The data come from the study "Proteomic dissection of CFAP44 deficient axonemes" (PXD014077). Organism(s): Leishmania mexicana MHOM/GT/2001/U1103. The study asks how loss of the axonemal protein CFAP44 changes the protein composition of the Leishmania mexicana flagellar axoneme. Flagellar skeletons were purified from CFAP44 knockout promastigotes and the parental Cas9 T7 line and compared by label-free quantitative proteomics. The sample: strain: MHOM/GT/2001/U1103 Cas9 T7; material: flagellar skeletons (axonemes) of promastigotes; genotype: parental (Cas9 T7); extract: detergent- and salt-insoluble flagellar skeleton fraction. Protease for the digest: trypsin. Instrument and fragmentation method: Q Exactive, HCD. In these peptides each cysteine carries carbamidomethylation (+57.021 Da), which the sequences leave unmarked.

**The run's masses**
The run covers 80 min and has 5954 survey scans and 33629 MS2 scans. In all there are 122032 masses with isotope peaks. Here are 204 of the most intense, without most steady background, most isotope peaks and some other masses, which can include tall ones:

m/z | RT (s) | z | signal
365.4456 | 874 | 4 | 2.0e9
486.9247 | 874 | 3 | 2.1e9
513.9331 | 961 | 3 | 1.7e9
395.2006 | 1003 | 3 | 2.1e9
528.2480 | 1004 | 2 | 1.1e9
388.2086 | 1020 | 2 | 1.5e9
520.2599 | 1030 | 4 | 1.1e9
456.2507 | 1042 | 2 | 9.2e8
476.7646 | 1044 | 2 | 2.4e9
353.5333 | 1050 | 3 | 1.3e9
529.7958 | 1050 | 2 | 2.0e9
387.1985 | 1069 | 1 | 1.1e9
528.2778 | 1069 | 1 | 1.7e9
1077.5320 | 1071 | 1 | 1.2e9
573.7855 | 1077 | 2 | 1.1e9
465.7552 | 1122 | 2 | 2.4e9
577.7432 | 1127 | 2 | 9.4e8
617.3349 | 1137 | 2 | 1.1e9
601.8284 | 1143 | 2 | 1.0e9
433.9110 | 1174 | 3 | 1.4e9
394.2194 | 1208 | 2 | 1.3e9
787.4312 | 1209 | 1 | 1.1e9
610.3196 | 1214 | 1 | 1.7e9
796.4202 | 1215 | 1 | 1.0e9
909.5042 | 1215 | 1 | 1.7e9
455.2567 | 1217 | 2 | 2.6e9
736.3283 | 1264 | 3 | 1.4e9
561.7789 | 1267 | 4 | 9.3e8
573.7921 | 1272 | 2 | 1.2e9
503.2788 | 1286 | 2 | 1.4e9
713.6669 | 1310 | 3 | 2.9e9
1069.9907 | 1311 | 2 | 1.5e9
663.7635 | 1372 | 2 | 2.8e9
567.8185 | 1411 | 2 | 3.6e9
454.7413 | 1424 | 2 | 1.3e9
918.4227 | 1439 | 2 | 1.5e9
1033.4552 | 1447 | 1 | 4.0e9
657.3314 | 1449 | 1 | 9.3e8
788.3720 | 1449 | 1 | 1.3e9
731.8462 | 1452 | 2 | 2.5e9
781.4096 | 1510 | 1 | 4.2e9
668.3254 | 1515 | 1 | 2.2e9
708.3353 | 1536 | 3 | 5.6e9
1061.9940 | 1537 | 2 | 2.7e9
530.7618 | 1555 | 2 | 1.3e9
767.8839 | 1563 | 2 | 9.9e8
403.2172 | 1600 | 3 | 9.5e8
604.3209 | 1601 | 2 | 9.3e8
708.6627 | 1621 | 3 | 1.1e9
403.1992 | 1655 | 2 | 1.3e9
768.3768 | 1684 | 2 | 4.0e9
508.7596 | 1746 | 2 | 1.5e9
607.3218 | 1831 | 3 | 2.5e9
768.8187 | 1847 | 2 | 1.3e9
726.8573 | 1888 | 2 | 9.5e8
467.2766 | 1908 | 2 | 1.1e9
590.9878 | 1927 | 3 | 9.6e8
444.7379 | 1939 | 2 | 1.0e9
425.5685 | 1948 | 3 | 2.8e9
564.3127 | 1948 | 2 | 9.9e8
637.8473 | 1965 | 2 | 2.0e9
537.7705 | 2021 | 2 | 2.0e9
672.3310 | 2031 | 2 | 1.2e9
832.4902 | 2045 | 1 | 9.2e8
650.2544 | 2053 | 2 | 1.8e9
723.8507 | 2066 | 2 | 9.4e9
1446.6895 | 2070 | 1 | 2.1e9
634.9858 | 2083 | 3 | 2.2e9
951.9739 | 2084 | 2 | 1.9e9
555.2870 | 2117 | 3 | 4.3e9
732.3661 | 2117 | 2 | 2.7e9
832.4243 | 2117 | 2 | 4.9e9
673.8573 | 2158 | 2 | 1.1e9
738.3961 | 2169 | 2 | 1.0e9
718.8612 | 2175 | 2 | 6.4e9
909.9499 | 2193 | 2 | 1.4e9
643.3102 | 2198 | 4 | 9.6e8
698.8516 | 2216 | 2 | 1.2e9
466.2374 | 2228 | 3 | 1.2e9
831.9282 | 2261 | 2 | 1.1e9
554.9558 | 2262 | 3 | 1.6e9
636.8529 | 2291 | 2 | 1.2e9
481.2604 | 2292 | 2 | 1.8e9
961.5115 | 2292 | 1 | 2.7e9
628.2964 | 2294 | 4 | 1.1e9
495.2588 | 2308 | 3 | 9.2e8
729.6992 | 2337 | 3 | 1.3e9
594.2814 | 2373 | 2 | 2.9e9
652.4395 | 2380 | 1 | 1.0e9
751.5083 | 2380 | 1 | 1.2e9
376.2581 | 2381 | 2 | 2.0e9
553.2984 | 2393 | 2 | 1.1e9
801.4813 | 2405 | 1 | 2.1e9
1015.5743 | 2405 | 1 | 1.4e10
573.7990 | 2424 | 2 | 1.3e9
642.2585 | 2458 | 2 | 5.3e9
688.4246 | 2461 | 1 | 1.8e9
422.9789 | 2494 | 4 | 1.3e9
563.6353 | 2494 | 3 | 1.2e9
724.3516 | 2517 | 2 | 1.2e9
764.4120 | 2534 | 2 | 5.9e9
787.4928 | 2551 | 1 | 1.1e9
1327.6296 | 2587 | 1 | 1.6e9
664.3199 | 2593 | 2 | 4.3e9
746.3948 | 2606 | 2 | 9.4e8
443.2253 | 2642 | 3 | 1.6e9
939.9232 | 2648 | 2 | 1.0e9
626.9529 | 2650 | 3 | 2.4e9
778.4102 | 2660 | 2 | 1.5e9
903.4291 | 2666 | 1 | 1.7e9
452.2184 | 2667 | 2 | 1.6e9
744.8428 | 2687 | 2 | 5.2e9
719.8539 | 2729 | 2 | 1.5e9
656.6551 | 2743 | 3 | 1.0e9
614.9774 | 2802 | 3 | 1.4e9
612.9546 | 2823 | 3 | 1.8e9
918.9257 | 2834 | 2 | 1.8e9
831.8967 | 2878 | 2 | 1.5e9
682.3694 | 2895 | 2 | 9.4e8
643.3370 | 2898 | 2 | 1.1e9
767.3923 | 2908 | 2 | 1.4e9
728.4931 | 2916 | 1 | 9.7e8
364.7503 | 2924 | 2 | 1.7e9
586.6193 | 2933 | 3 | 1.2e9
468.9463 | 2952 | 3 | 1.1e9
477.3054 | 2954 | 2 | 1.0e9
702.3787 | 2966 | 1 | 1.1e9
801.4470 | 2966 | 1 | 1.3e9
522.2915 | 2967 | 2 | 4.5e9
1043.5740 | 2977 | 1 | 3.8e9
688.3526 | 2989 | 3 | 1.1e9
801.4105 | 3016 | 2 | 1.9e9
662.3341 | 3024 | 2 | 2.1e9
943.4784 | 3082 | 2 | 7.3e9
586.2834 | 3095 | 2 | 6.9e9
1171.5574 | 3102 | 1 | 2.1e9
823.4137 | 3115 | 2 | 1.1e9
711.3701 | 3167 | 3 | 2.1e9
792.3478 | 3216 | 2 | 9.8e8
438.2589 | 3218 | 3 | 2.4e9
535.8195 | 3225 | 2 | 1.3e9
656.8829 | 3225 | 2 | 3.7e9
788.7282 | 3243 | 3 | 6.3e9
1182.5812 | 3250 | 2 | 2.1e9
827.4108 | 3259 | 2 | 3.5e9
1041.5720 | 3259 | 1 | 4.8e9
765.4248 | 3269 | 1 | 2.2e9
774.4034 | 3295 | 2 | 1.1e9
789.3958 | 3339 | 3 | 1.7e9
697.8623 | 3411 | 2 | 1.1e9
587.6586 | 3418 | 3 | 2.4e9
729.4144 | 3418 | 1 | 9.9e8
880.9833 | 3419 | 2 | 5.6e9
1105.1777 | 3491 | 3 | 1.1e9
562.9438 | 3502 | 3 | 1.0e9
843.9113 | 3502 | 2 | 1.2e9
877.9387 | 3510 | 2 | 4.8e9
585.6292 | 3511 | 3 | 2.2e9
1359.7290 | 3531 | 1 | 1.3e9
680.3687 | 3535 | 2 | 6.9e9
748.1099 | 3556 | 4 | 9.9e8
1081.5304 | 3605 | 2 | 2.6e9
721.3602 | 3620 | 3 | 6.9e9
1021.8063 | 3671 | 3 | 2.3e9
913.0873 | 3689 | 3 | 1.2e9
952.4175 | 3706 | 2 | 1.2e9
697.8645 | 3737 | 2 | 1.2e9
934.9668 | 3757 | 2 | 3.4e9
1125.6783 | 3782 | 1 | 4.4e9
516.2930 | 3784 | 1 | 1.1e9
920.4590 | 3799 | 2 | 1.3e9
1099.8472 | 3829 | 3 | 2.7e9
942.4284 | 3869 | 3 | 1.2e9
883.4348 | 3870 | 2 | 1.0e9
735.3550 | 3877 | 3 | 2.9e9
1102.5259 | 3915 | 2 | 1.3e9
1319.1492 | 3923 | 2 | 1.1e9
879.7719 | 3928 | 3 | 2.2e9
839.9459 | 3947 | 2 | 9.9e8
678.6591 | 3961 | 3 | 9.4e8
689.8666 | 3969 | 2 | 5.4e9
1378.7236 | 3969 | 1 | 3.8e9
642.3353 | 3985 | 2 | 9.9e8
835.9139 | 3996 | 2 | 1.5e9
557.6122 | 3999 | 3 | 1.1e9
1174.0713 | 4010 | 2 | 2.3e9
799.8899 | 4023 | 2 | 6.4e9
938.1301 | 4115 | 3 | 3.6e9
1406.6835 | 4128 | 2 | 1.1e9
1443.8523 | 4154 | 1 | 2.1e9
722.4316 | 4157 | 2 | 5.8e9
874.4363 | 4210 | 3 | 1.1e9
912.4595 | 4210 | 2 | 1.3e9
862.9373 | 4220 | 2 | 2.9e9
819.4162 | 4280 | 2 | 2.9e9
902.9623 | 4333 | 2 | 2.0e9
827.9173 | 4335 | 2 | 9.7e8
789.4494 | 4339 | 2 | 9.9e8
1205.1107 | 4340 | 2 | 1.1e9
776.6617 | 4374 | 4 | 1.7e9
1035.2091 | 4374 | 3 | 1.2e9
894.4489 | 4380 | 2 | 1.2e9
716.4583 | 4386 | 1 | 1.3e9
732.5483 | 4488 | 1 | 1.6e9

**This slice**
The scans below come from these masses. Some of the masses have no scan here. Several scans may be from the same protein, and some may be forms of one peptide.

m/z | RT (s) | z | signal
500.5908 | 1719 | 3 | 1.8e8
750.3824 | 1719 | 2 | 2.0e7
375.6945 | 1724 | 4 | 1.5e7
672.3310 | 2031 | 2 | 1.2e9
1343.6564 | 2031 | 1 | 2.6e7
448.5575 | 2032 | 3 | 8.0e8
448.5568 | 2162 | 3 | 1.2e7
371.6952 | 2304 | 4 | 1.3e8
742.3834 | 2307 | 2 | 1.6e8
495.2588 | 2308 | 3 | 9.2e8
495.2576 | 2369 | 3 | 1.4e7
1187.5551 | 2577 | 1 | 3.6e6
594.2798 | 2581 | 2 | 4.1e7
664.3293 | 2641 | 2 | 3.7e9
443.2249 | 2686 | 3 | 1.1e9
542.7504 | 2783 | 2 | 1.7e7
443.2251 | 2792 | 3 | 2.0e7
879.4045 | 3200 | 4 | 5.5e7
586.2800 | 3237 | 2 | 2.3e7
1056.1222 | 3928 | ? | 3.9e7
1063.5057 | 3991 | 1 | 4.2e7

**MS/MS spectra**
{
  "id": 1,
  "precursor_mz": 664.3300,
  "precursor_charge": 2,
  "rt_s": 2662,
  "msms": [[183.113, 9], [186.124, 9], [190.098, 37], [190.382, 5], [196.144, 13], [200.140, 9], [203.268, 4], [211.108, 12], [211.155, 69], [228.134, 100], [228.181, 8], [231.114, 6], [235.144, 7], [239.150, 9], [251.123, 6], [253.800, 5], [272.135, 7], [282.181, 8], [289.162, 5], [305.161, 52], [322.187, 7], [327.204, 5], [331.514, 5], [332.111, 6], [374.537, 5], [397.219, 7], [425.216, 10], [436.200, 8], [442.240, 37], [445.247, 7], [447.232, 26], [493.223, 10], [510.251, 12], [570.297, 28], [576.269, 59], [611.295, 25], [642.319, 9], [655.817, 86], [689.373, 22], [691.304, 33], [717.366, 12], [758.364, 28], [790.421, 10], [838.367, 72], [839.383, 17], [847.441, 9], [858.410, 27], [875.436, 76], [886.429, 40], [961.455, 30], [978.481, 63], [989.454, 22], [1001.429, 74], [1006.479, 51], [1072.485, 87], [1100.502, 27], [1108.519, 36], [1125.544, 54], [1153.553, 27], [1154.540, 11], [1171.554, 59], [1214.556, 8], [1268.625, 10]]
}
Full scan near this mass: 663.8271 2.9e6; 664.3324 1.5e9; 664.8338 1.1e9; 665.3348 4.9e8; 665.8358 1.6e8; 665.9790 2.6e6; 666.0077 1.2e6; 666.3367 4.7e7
Peaks accounted for:
mz,ion
228.181,a2
239.150,b2-17
305.161,y2-17
322.187,y2
425.216,b4-17
436.200,y3-17
442.240,b4
493.223,y4-17
510.251,y4
570.297,b5
611.295,y5
655.817,precursor-17^2+
689.373,a6
717.366,b6
758.364,y6
847.441,a8
858.410,b8-17
875.436,b8
886.429,y7
978.481,a9
989.454,b9-17
1006.479,b9
1072.485,y9
1125.544,a10
1153.553,b10
1171.554,y10
ID: RVGEQFTGMFR, probability 0.99
Protein: Tubulin beta chain (LMXM_32_0794, E9B3R4)
Looks chimeric with: INVYFDESAGGR [z=2] - b2 228.134, y3 289.162, b3 327.204, y5 447.232, y6 576.269, y8 838.367, y9 1001.429, y10 1100.502

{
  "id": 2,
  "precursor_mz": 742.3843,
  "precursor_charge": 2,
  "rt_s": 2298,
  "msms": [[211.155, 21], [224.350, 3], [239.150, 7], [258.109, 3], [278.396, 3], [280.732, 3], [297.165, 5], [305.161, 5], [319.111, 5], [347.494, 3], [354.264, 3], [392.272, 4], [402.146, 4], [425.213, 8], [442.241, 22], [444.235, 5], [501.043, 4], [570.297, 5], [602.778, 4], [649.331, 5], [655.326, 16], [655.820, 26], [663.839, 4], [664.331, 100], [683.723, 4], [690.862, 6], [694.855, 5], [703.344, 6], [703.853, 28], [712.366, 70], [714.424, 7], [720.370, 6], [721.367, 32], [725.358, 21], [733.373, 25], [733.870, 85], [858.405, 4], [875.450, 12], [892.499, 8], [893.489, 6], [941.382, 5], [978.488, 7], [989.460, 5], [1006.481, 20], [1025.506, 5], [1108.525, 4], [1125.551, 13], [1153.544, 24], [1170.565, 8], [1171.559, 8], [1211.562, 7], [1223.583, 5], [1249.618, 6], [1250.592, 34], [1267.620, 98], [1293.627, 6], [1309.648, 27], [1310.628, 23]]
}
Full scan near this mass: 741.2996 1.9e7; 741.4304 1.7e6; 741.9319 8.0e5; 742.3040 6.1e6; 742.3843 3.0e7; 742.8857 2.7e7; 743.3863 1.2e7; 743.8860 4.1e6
Against scan 1, the neutral mass is about 156.11 Da heavier. The peaks in common include that scan's b4, b5, b9 and b10.
Peaks accounted for:
mz,ion
239.150,b2-17
258.109,int. EQ
425.213,b4-17
442.241,b4
570.297,b5
649.331,y5-17
655.326,b11^2+
655.820,y11-17^2+
664.331,y11^2+
733.373,precursor-18^2+
733.870,precursor-17^2+
858.405,b8-17
978.488,a9
989.460,b9-17
1006.481,b9
1025.506,y8-17
1125.551,a10
1153.544,b10
1171.559,y9
1211.562,y10-17
1309.648,b11
1310.628,y11-17
ID: RVGEQFTGMFRR, probability 0.99
Protein: Tubulin beta chain (LMXM_32_0794, E9B3R4)

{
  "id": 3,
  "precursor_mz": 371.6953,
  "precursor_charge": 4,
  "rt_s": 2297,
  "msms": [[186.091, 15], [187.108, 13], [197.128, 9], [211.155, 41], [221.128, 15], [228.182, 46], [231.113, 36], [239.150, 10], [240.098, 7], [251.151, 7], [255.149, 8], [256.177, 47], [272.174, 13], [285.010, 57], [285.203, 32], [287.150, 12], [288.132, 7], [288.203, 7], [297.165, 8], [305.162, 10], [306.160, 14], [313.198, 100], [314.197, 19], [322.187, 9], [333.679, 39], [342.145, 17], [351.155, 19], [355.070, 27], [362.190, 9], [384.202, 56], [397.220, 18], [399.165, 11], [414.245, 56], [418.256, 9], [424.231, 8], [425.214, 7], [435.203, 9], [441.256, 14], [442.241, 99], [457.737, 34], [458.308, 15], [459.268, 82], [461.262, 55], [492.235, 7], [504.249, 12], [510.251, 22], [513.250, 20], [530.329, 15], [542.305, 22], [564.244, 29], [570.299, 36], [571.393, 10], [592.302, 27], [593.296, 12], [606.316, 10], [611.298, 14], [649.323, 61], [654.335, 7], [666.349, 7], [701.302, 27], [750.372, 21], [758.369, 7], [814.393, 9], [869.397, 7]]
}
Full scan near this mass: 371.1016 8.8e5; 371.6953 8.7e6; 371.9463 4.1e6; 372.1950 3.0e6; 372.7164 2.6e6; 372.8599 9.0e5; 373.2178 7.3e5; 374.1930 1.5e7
Relative to scan 1, this peptide measures about 156.11 Da heavier. The peaks in common include that scan's b4 and b5. Shifted by that mass: scan 1's y4 to 666.349 (y5 here).
Peaks accounted for:
mz,ion
228.182,a2
239.150,b2-17
256.177,b2
285.203,a3
313.198,b3
314.197,y2-17
333.679,y5^2+
384.202,y6^2+
414.245,a4
424.231,b4-18
425.214,b4-17
442.241,b4
457.737,y7^2+
461.262,y3-17
492.235,int. GMFR
513.250,y8-17^2+
542.305,a5
570.299,b5
592.302,y4-17
649.323,y5-17
666.349,y5
750.372,y6-17
ID: RVGEQFTGMFRR, probability 0.99
Protein: Tubulin beta chain (LMXM_32_0794, E9B3R4)

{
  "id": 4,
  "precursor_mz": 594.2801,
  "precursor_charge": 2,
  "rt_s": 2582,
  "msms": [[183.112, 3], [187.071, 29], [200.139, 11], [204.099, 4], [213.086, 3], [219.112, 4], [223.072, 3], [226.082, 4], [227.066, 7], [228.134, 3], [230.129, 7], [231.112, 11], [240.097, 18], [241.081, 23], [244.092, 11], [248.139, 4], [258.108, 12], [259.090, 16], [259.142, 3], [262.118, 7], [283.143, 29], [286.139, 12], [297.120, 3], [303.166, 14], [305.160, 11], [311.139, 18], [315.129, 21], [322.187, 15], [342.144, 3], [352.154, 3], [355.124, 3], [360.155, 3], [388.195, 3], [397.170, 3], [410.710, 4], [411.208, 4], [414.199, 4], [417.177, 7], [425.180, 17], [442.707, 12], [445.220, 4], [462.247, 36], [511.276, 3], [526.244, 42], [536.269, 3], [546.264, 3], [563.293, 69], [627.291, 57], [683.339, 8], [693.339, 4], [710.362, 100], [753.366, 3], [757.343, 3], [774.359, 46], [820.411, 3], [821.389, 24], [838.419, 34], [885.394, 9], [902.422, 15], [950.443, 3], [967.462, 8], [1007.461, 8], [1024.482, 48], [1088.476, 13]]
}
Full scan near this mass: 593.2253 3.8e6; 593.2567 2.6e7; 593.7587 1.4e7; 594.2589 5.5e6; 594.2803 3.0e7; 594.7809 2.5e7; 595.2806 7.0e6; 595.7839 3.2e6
Peaks accounted for:
mz,ion
286.139,b3
297.120,int. GEQ-18
305.160,y2-17
315.129,int. GEQ
322.187,y2
397.170,b4-17
414.199,b4
442.707,y7-18^2+
462.247,y4-64
526.244,y4
563.293,y5-64
627.291,y5
710.362,y6-64
774.359,y6
838.419,y7-64
885.394,y7-17
902.422,y7
967.462,y8-64
1024.482,y9-64
1088.476,y9
ID: VGEQFTGM[Oxidation]FR, probability 0.99
Protein: Tubulin beta chain (LMXM_32_0794, E9B3R4)

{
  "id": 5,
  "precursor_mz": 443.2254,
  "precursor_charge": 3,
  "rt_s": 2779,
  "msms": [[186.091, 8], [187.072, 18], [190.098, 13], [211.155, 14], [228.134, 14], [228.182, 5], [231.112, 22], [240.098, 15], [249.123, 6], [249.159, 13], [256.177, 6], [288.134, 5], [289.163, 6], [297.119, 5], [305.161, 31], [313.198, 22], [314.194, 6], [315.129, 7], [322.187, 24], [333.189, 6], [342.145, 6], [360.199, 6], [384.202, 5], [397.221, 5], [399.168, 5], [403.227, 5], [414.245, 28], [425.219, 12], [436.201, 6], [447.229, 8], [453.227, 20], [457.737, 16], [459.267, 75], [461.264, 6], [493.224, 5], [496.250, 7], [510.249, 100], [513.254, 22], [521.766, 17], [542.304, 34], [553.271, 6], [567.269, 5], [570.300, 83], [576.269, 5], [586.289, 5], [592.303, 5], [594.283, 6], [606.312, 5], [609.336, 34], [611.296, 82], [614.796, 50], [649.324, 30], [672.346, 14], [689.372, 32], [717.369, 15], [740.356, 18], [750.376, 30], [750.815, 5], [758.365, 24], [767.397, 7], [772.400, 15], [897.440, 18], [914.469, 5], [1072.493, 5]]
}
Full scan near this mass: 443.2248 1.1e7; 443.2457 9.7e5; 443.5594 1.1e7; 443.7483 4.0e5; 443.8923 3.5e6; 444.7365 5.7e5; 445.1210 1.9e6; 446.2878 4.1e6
The same neutral mass as scan 1, in a different charge state, but 2 min later. The peaks in common include scan 1's b5, b6, y2, y4, y5, y6 and y9.
Peaks accounted for:
mz,ion
187.072,int. GE
228.182,a2
231.112,int. FT-18
249.123,int. FT
256.177,b2
297.119,int. GEQ-18
305.161,y2-17
313.198,b3
315.129,int. GEQ
322.187,y2
425.219,b4-17
436.201,y3-17
453.227,y3
493.224,y4-17
510.249,y4
542.304,a5
553.271,b5-17
570.300,b5
611.296,y5
689.372,a6
717.369,b6
740.356,y6-18
758.365,y6
1072.493,y9
ID: RVGEQFTGMFR, probability 0.99
Protein: Tubulin beta chain (LMXM_32_0794, E9B3R4)

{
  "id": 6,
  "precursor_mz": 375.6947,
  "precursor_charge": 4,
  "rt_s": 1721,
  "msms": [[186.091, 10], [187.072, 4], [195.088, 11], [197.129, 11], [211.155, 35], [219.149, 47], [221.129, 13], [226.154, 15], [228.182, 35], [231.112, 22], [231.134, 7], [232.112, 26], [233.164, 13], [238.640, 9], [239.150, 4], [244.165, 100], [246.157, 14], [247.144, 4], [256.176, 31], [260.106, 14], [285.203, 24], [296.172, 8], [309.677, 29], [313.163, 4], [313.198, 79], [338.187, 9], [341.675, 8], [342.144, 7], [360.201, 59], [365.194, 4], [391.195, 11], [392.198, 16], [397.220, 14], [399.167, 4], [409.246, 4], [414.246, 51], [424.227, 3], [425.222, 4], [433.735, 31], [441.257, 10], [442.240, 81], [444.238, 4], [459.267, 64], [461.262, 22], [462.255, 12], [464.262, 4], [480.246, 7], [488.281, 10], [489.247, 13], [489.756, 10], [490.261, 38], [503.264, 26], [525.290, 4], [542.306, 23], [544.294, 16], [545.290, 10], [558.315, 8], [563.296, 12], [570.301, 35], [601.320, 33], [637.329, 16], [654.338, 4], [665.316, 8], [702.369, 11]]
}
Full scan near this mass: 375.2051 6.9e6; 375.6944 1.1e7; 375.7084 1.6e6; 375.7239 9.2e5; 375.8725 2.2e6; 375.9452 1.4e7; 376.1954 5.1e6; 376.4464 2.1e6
Against scan 3, this peptide measures about 16.00 Da heavier. Recurring here: that scan's b2, b3, b4 and b5. Shifted by that mass, divided by the ion's charge: scan 3's y5^2+ to 341.675, y6^2+ to 392.198.
Peaks accounted for:
mz,ion
228.182,a2
231.134,y3-17^2+
239.150,b2-17
256.176,b2
285.203,a3
296.172,b3-17
309.677,y5-64^2+
313.163,y4^2+
313.198,b3
341.675,y5^2+
360.201,y6-64^2+
392.198,y6^2+
414.246,a4
424.227,b4-18
442.240,b4
461.262,y3-17
542.306,a5
570.301,b5
665.316,y5-17
ID: RVGEQFTGM[Oxidation]FRR, probability 0.99
Protein: Tubulin beta chain (LMXM_32_0794, E9B3R4)

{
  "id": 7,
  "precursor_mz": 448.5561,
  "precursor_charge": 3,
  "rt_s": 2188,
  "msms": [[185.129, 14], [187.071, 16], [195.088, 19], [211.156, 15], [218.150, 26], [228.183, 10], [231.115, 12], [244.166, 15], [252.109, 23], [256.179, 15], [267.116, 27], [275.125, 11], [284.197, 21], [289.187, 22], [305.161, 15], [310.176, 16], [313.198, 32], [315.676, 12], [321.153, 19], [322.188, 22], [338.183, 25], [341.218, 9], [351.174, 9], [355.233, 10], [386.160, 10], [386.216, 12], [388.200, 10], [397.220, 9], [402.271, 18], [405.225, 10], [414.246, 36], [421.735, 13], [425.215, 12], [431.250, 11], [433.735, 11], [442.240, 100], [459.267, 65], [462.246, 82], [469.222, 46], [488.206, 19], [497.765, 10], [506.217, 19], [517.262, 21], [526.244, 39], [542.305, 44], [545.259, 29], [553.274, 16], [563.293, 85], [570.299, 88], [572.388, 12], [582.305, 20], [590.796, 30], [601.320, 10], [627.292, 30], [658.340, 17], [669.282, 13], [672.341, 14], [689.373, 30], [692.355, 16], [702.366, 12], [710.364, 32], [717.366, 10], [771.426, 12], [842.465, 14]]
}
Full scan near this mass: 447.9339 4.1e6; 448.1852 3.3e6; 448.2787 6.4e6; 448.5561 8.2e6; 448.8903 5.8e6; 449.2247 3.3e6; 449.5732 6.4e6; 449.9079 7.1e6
Compared with scan 5, the neutral mass is about 15.99 Da heavier. Recurring here: scan 5's b2, b3, b5, b6 and y2. Shifted by that mass: scan 5's y3 to 469.222, y4 to 526.244, y5 to 627.292.
Peaks accounted for:
mz,ion
228.183,a2
256.179,b2
305.161,y2-17
313.198,b3
322.188,y2
405.225,y3-64
414.246,a4
425.215,b4-17
442.240,b4
462.246,y4-64
469.222,y3
526.244,y4
542.305,a5
553.274,b5-17
563.293,y5-64
570.299,b5
627.292,y5
689.373,a6
710.364,y6-64
717.366,b6
ID: RVGEQFTGM[Oxidation]FR, probability 0.99
Protein: Tubulin beta chain (LMXM_32_0794, E9B3R4)
Looks chimeric with: AAQHHLLAVLAAK [z=3] - y2 218.150, y3 289.187, y4 402.271, b5 545.259, b6 658.340, b7 771.426, b8 842.465

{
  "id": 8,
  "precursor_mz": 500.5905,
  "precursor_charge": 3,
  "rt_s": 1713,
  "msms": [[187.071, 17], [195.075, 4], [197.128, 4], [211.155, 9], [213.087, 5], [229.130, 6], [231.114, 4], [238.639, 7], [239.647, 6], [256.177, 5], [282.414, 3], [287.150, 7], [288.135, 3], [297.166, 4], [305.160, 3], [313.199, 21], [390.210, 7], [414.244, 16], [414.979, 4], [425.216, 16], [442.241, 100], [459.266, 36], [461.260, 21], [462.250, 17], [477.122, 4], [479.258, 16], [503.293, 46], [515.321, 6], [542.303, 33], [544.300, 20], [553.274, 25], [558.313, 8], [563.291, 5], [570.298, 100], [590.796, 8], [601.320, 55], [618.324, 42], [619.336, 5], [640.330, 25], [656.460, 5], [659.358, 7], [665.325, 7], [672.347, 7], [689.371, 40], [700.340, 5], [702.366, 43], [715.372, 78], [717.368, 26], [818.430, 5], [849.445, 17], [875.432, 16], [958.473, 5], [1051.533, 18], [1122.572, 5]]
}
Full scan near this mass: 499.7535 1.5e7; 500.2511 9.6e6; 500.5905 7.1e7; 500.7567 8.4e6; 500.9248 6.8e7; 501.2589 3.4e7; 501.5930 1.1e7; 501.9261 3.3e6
Same neutral mass as scan 6, in a different charge state and at about the same time. Shared peaks include scan 6's b2, b3, b4 and b5.
Peaks accounted for:
mz,ion
239.647,y3^2+
256.177,b2
313.199,b3
414.244,a4
425.216,b4-17
442.241,b4
461.260,y3-17
479.258,precursor-64^3+
542.303,a5
553.274,b5-17
570.298,b5
665.325,y5-17
689.371,a6
700.340,b6-17
717.368,b6
818.430,b7
875.432,b8
958.473,b9-64
ID: RVGEQFTGM[Oxidation]FRR, probability 0.99
Protein: Tubulin beta chain (LMXM_32_0794, E9B3R4)

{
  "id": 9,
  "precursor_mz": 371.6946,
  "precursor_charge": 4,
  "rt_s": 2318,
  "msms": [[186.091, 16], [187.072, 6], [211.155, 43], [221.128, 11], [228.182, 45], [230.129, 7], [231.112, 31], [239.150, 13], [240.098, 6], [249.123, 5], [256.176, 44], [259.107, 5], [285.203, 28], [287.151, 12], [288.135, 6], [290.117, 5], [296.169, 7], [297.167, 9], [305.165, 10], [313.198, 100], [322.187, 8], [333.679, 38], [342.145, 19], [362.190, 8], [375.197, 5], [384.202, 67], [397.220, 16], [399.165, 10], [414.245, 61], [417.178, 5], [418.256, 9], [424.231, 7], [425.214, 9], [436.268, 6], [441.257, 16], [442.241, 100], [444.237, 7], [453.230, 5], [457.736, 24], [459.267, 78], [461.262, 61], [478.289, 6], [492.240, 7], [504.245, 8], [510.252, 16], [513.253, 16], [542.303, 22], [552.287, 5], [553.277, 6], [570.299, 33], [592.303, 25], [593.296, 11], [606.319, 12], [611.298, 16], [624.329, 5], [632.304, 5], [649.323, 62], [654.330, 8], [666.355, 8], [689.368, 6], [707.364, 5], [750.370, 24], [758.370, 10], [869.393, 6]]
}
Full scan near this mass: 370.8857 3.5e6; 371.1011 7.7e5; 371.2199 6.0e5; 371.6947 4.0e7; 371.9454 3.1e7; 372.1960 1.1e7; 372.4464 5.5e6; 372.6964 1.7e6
The same precursor as scan 3 and at about the same time. Recurring here: that scan's b2, b3, b4, b5, y5, y5^2+, y6^2+ and y7^2+.
Peaks accounted for:
mz,ion
187.072,int. GE
221.128,int. FT-28
228.182,a2
231.112,int. FT-18
239.150,b2-17
249.123,int. FT
256.176,b2
285.203,a3
290.117,int. TGM
296.169,b3-17
305.165,y4^2+
313.198,b3
333.679,y5^2+
375.197,y6-18^2+
384.202,y6^2+
414.245,a4
424.231,b4-18
425.214,b4-17
442.241,b4
457.736,y7^2+
461.262,y3-17
478.289,y3
492.240,int. GMFR
513.253,y8-17^2+
542.303,a5
552.287,b5-18
553.277,b5-17
570.299,b5
592.303,y4-17
649.323,y5-17
666.355,y5
750.370,y6-17
ID: RVGEQFTGMFRR, probability 0.99
Protein: Tubulin beta chain (LMXM_32_0794, E9B3R4)

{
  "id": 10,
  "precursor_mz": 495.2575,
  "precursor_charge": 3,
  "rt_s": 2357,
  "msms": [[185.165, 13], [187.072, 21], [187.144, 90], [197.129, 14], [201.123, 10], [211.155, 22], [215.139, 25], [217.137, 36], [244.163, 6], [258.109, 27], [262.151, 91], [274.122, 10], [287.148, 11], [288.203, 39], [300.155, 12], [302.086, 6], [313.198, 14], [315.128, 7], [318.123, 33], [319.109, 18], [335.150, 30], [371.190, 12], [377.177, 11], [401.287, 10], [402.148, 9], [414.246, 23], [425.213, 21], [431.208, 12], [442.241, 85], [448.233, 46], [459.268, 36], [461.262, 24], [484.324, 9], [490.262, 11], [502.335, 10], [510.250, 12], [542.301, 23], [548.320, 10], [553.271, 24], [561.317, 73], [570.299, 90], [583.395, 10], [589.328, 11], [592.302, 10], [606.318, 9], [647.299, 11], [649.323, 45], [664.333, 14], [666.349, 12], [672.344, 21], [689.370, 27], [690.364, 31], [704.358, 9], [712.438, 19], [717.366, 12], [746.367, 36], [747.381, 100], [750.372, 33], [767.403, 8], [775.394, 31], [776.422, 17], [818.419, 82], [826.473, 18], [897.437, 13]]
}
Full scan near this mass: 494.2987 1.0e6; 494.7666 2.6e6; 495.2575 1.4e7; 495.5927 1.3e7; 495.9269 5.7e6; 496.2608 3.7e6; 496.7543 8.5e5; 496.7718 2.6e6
The same neutral mass as scan 9, in a different charge state. The peaks in common include scan 9's b3, b4, b5 and y5.
Peaks accounted for:
mz,ion
313.198,b3
315.128,int. GEQ
414.246,a4
425.213,b4-17
442.241,b4
461.262,y3-17
542.301,a5
553.271,b5-17
570.299,b5
592.302,y4-17
649.323,y5-17
664.333,y11^2+
666.349,y5
689.370,a6
717.366,b6
750.372,y6-17
767.403,y6
818.419,b7
897.437,y7-17
ID: RVGEQFTGMFRR, probability 0.99
Protein: Tubulin beta chain (LMXM_32_0794, E9B3R4)

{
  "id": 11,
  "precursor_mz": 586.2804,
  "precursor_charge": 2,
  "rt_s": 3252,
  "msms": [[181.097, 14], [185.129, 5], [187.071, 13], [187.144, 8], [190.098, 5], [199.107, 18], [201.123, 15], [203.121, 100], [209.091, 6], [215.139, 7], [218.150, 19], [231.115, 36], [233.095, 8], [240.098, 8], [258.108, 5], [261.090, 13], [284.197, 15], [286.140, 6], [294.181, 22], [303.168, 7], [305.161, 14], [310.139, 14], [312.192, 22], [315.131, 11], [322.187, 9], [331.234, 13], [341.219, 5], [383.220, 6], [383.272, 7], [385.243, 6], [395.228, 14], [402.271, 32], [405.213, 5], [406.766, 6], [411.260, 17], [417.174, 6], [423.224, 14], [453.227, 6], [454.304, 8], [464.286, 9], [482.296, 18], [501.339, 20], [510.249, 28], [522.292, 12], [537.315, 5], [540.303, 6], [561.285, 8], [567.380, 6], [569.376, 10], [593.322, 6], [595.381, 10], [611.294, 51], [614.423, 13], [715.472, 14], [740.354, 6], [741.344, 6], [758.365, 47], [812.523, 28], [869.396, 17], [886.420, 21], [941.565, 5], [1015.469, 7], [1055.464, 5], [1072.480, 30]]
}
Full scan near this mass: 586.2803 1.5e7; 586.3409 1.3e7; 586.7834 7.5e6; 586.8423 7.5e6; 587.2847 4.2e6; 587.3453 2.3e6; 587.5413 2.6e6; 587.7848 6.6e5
Against scan 4, this peptide measures about 16.00 Da lighter. Recurring here: that scan's b3 and y2. Shifted by that mass: that scan's y4 to 510.249, y5 to 611.294, y6 to 758.365, y7 to 886.420, y9 to 1072.480.
Peaks accounted for:
mz,ion
286.140,b3
305.161,y2-17
315.131,int. GEQ
322.187,y2
453.227,y3
510.249,y4
611.294,y5
740.354,y6-18
741.344,y6-17
758.365,y6
869.396,y7-17
886.420,y7
1015.469,y8
1055.464,y9-17
1072.480,y9
ID: VGEQFTGMFR, probability 0.99
Protein: Tubulin beta chain (LMXM_32_0794, E9B3R4)

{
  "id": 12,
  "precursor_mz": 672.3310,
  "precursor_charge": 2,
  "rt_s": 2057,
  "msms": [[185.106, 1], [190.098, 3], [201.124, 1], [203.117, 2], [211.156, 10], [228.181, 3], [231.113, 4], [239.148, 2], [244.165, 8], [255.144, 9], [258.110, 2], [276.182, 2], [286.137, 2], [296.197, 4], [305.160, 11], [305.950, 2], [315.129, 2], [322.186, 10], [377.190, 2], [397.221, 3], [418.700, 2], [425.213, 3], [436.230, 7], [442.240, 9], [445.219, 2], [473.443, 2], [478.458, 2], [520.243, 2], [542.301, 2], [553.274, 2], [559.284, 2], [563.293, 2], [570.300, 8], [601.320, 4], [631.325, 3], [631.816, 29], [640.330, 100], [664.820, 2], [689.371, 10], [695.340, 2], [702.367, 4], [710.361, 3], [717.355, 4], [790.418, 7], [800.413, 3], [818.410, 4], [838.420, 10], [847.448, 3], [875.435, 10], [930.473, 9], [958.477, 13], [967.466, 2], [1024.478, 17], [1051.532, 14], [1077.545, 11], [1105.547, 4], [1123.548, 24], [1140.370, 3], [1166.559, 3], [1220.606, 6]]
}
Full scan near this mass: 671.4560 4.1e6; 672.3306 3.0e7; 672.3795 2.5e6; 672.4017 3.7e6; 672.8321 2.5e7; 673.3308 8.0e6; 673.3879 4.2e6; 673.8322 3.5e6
The same neutral mass as scan 7, in a different charge state, but 2 min earlier. Shared peaks include that scan's b4, b5, b6 and y2.
Peaks accounted for:
mz,ion
228.181,a2
239.148,b2-17
305.160,y2-17
322.186,y2
425.213,b4-17
442.240,b4
542.301,a5
553.274,b5-17
563.293,y5-64
570.300,b5
640.330,precursor-64^2+
689.371,a6
710.361,y6-64
717.355,b6
790.418,a7
800.413,b7-18
818.410,b7
838.420,y7-64
875.435,b8
958.477,b9-64
967.466,y8-64
1024.478,y9-64
1123.548,y10-64
ID: RVGEQFTGM[Oxidation]FR, probability 0.99
Protein: Tubulin beta chain (LMXM_32_0794, E9B3R4)

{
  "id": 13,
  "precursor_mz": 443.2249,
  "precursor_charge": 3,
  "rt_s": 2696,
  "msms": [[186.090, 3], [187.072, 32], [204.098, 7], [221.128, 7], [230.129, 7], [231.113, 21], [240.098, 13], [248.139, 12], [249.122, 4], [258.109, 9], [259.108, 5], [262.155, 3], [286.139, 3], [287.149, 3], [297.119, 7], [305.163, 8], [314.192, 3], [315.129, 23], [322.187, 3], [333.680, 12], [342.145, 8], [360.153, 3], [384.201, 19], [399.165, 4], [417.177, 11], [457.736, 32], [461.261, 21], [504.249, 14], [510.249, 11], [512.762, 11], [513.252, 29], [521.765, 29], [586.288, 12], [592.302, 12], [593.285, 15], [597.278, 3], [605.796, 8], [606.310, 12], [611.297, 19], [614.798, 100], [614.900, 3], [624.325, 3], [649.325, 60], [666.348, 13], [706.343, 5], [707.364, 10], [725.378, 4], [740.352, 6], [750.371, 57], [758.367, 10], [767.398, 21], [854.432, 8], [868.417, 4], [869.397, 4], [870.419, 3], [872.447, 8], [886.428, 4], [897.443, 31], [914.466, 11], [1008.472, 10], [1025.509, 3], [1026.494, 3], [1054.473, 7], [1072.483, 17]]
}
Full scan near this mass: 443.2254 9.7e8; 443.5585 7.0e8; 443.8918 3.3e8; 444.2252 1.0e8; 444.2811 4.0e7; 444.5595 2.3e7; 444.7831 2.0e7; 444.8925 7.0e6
Relative to scan 9, this peptide measures about 156.10 Da lighter. The peaks in common include scan 9's y5, y5^2+, y6^2+ and y7^2+. Shifted by that mass: scan 9's b4 to 286.139 (b3 here).
Peaks accounted for:
mz,ion
187.072,int. GE
221.128,int. FT-28
231.113,int. FT-18
240.098,int. EQ-18
249.122,int. FT
258.109,int. EQ
286.139,b3
297.119,int. GEQ-18
314.192,y2-17
315.129,int. GEQ
333.680,y5^2+
384.201,y6^2+
457.736,y7^2+
461.261,y3-17
512.762,y8-18^2+
513.252,y8-17^2+
521.765,y8^2+
586.288,y9^2+
592.302,y4-17
605.796,y10-18^2+
614.798,y10^2+
649.325,y5-17
666.348,y5
750.371,y6-17
767.398,y6
897.443,y7-17
914.466,y7
1025.509,y8-17
ID: VGEQFTGMFRR, probability 0.99
Protein: Tubulin beta chain (LMXM_32_0794, E9B3R4)

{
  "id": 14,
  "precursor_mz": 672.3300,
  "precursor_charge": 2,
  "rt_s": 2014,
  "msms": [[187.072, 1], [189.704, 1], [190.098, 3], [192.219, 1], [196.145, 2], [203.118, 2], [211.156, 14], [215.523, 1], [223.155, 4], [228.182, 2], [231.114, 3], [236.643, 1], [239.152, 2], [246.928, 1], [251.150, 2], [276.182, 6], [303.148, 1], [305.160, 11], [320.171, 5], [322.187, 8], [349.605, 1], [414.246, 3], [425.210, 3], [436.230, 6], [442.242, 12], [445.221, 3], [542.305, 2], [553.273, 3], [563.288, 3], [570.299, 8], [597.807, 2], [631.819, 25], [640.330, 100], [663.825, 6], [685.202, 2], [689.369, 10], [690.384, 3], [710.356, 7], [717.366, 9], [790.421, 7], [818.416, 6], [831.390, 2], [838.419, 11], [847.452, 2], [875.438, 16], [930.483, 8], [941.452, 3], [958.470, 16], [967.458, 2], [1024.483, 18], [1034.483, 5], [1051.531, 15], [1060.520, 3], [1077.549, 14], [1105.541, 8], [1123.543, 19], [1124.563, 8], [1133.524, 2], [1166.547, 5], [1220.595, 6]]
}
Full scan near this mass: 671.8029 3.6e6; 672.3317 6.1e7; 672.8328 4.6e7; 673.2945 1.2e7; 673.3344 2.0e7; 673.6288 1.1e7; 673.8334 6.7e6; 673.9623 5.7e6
The same neutral mass as scan 7, in a different charge state, but 3 min earlier. Shared peaks include scan 7's b4, b5, b6 and y2.
Peaks accounted for:
mz,ion
228.182,a2
239.152,b2-17
305.160,y2-17
322.187,y2
414.246,a4
425.210,b4-17
442.242,b4
542.305,a5
553.273,b5-17
570.299,b5
640.330,precursor-64^2+
689.369,a6
717.366,b6
790.421,a7
818.416,b7
838.419,y7-64
875.438,b8
958.470,b9-64
967.458,y8-64
1024.483,y9-64
1105.541,b10-64
ID: RVGEQFTGM[Oxidation]FR, probability 0.99
Protein: Tubulin beta chain (LMXM_32_0794, E9B3R4)

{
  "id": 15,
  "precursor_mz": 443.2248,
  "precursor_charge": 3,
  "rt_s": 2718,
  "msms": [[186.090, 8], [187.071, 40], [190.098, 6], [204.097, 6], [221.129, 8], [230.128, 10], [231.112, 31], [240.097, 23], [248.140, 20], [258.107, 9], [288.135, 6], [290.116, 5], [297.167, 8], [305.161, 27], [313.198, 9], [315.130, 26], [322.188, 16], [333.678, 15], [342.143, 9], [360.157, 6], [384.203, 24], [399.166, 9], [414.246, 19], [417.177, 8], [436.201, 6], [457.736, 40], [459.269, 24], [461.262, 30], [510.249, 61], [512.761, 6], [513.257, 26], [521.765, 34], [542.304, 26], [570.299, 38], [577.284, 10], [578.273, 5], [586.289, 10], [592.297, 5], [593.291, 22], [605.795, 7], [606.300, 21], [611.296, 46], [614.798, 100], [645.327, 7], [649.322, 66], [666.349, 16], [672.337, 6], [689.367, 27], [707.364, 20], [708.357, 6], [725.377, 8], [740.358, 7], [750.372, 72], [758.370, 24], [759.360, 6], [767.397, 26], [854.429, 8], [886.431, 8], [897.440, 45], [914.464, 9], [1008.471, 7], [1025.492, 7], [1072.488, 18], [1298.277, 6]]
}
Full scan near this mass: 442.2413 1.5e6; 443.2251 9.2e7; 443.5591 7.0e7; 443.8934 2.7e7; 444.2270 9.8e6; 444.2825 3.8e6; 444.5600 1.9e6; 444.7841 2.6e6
Same precursor as scan 13 and at about the same time. The peaks in common include that scan's y5^2+, y6, y6^2+, y7, y7^2+, y8^2+, y9^2+ and y10^2+.
Peaks accounted for:
mz,ion
187.071,int. GE
240.097,int. EQ-18
258.107,int. EQ
290.116,int. TGM
315.130,int. GEQ
333.678,y5^2+
384.203,y6^2+
457.736,y7^2+
461.262,y3-17
512.761,y8-18^2+
513.257,y8-17^2+
521.765,y8^2+
586.289,y9^2+
592.297,y4-17
605.795,y10-18^2+
614.798,y10^2+
649.322,y5-17
666.349,y5
750.372,y6-17
767.397,y6
897.440,y7-17
914.464,y7
1025.492,y8-17
ID: VGEQFTGMFRR, probability 0.99
Protein: Tubulin beta chain (LMXM_32_0794, E9B3R4)

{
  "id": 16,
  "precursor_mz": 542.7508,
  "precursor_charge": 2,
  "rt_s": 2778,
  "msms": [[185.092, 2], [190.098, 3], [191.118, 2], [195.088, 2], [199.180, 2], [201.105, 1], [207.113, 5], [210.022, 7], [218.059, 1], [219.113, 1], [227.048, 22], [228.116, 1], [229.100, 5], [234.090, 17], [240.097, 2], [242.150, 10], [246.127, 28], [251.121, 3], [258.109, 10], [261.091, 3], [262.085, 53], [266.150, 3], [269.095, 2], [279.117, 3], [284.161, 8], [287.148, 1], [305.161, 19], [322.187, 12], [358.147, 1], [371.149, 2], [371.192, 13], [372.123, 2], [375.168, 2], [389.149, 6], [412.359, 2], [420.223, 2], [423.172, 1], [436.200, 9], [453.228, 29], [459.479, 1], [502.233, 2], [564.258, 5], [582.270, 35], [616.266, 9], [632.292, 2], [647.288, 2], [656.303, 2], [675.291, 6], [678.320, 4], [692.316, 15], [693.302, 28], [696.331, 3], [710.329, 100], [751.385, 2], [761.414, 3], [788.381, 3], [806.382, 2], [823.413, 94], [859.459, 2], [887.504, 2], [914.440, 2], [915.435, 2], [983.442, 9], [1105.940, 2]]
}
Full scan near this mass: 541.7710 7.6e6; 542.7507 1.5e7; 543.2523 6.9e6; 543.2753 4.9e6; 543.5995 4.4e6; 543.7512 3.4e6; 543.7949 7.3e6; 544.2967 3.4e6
Peaks accounted for:
mz,ion
234.090,a2
240.097,int. QE-18
242.150,int. IQ
251.121,int. MF-28
258.109,int. QE
261.091,int. EM
262.085,b2
279.117,int. MF
305.161,y2-17
322.187,y2
371.192,int. IQE
375.168,b3
389.149,int. QEM
436.200,y3-17
453.228,y3
502.233,int. IQEM
564.258,y4-18
582.270,y4
692.316,y5-18
693.302,y5-17
710.329,y5
806.382,y6-17
823.413,y6
983.442,y7
ID: TCIQEMFR, probability 0.99
Protein: Tubulin beta chain (LMXM_32_0794, E9B3R4)

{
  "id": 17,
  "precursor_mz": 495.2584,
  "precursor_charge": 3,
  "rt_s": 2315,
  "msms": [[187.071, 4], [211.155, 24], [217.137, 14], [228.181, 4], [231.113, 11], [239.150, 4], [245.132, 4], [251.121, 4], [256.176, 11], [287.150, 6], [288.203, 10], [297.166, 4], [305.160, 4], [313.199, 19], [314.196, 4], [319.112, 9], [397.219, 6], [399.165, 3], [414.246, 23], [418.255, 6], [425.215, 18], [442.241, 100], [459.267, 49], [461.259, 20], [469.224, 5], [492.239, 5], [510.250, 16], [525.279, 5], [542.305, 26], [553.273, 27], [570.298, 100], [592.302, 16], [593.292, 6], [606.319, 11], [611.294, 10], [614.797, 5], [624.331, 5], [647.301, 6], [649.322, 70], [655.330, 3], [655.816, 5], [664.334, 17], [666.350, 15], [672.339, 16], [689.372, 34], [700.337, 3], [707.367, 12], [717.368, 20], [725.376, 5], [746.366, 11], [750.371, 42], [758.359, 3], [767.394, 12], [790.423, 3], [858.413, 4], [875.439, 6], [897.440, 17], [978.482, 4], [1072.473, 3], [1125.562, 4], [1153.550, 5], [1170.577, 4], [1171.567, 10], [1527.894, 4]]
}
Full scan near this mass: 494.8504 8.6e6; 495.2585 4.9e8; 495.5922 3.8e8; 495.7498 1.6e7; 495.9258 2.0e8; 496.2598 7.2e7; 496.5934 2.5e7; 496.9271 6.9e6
Same neutral mass as scan 2, at another charge and at about the same time. Recurring here: scan 2's b4, b5, b10, b11^2+, y9 and y11^2+.
Peaks accounted for:
mz,ion
187.071,int. GE
228.181,a2
239.150,b2-17
256.176,b2
313.199,b3
314.196,y2-17
414.246,a4
425.215,b4-17
442.241,b4
461.259,y3-17
492.239,int. GMFR
542.305,a5
553.273,b5-17
570.298,b5
592.302,y4-17
614.797,y10^2+
649.322,y5-17
655.330,b11^2+
655.816,y11-17^2+
664.334,y11^2+
666.350,y5
689.372,a6
700.337,b6-17
717.368,b6
750.371,y6-17
767.394,y6
858.413,b8-17
875.439,b8
897.440,y7-17
1153.550,b10
1171.567,y9
ID: RVGEQFTGMFRR, probability 0.99
Protein: Tubulin beta chain (LMXM_32_0794, E9B3R4)

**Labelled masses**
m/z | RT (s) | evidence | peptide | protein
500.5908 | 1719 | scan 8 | RVGEQFTGM[Oxidation]FRR | Tubulin beta chain (E9B3R4)
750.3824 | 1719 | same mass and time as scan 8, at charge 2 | RVGEQFTGM[Oxidation]FRR | Tubulin beta chain (E9B3R4)
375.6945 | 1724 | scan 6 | RVGEQFTGM[Oxidation]FRR | Tubulin beta chain (E9B3R4)
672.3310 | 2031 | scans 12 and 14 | RVGEQFTGM[Oxidation]FR | Tubulin beta chain (E9B3R4)
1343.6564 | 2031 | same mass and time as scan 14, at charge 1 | RVGEQFTGM[Oxidation]FR | Tubulin beta chain (E9B3R4)
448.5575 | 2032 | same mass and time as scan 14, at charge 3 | RVGEQFTGM[Oxidation]FR | Tubulin beta chain (E9B3R4)
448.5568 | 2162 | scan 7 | RVGEQFTGM[Oxidation]FR | Tubulin beta chain (E9B3R4)
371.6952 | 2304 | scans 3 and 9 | RVGEQFTGMFRR | Tubulin beta chain (E9B3R4)
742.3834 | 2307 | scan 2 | RVGEQFTGMFRR | Tubulin beta chain (E9B3R4)
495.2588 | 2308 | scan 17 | RVGEQFTGMFRR | Tubulin beta chain (E9B3R4)
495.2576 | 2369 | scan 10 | RVGEQFTGMFRR | Tubulin beta chain (E9B3R4)
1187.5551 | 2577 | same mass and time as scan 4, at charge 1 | VGEQFTGM[Oxidation]FR | Tubulin beta chain (E9B3R4)
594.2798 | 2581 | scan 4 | VGEQFTGM[Oxidation]FR | Tubulin beta chain (E9B3R4)
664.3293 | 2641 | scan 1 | RVGEQFTGMFR | Tubulin beta chain (E9B3R4)
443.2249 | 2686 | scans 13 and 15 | VGEQFTGMFRR | Tubulin beta chain (E9B3R4)
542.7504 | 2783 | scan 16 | TCIQEMFR | Tubulin beta chain (E9B3R4)
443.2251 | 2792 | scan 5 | RVGEQFTGMFR | Tubulin beta chain (E9B3R4)
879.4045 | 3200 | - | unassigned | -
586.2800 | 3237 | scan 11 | VGEQFTGMFR | Tubulin beta chain (E9B3R4)
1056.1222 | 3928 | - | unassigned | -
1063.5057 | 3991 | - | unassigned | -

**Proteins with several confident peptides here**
- Scans 1, 2, 3, 4, 5, 6, 7, 8, 9, 10, 11, 12, 13, 14, 15, 16 and 17: 5 peptides of Tubulin beta chain (LMXM_32_0794, E9B3R4). These scans cover residues 422-441 of its 493 residues.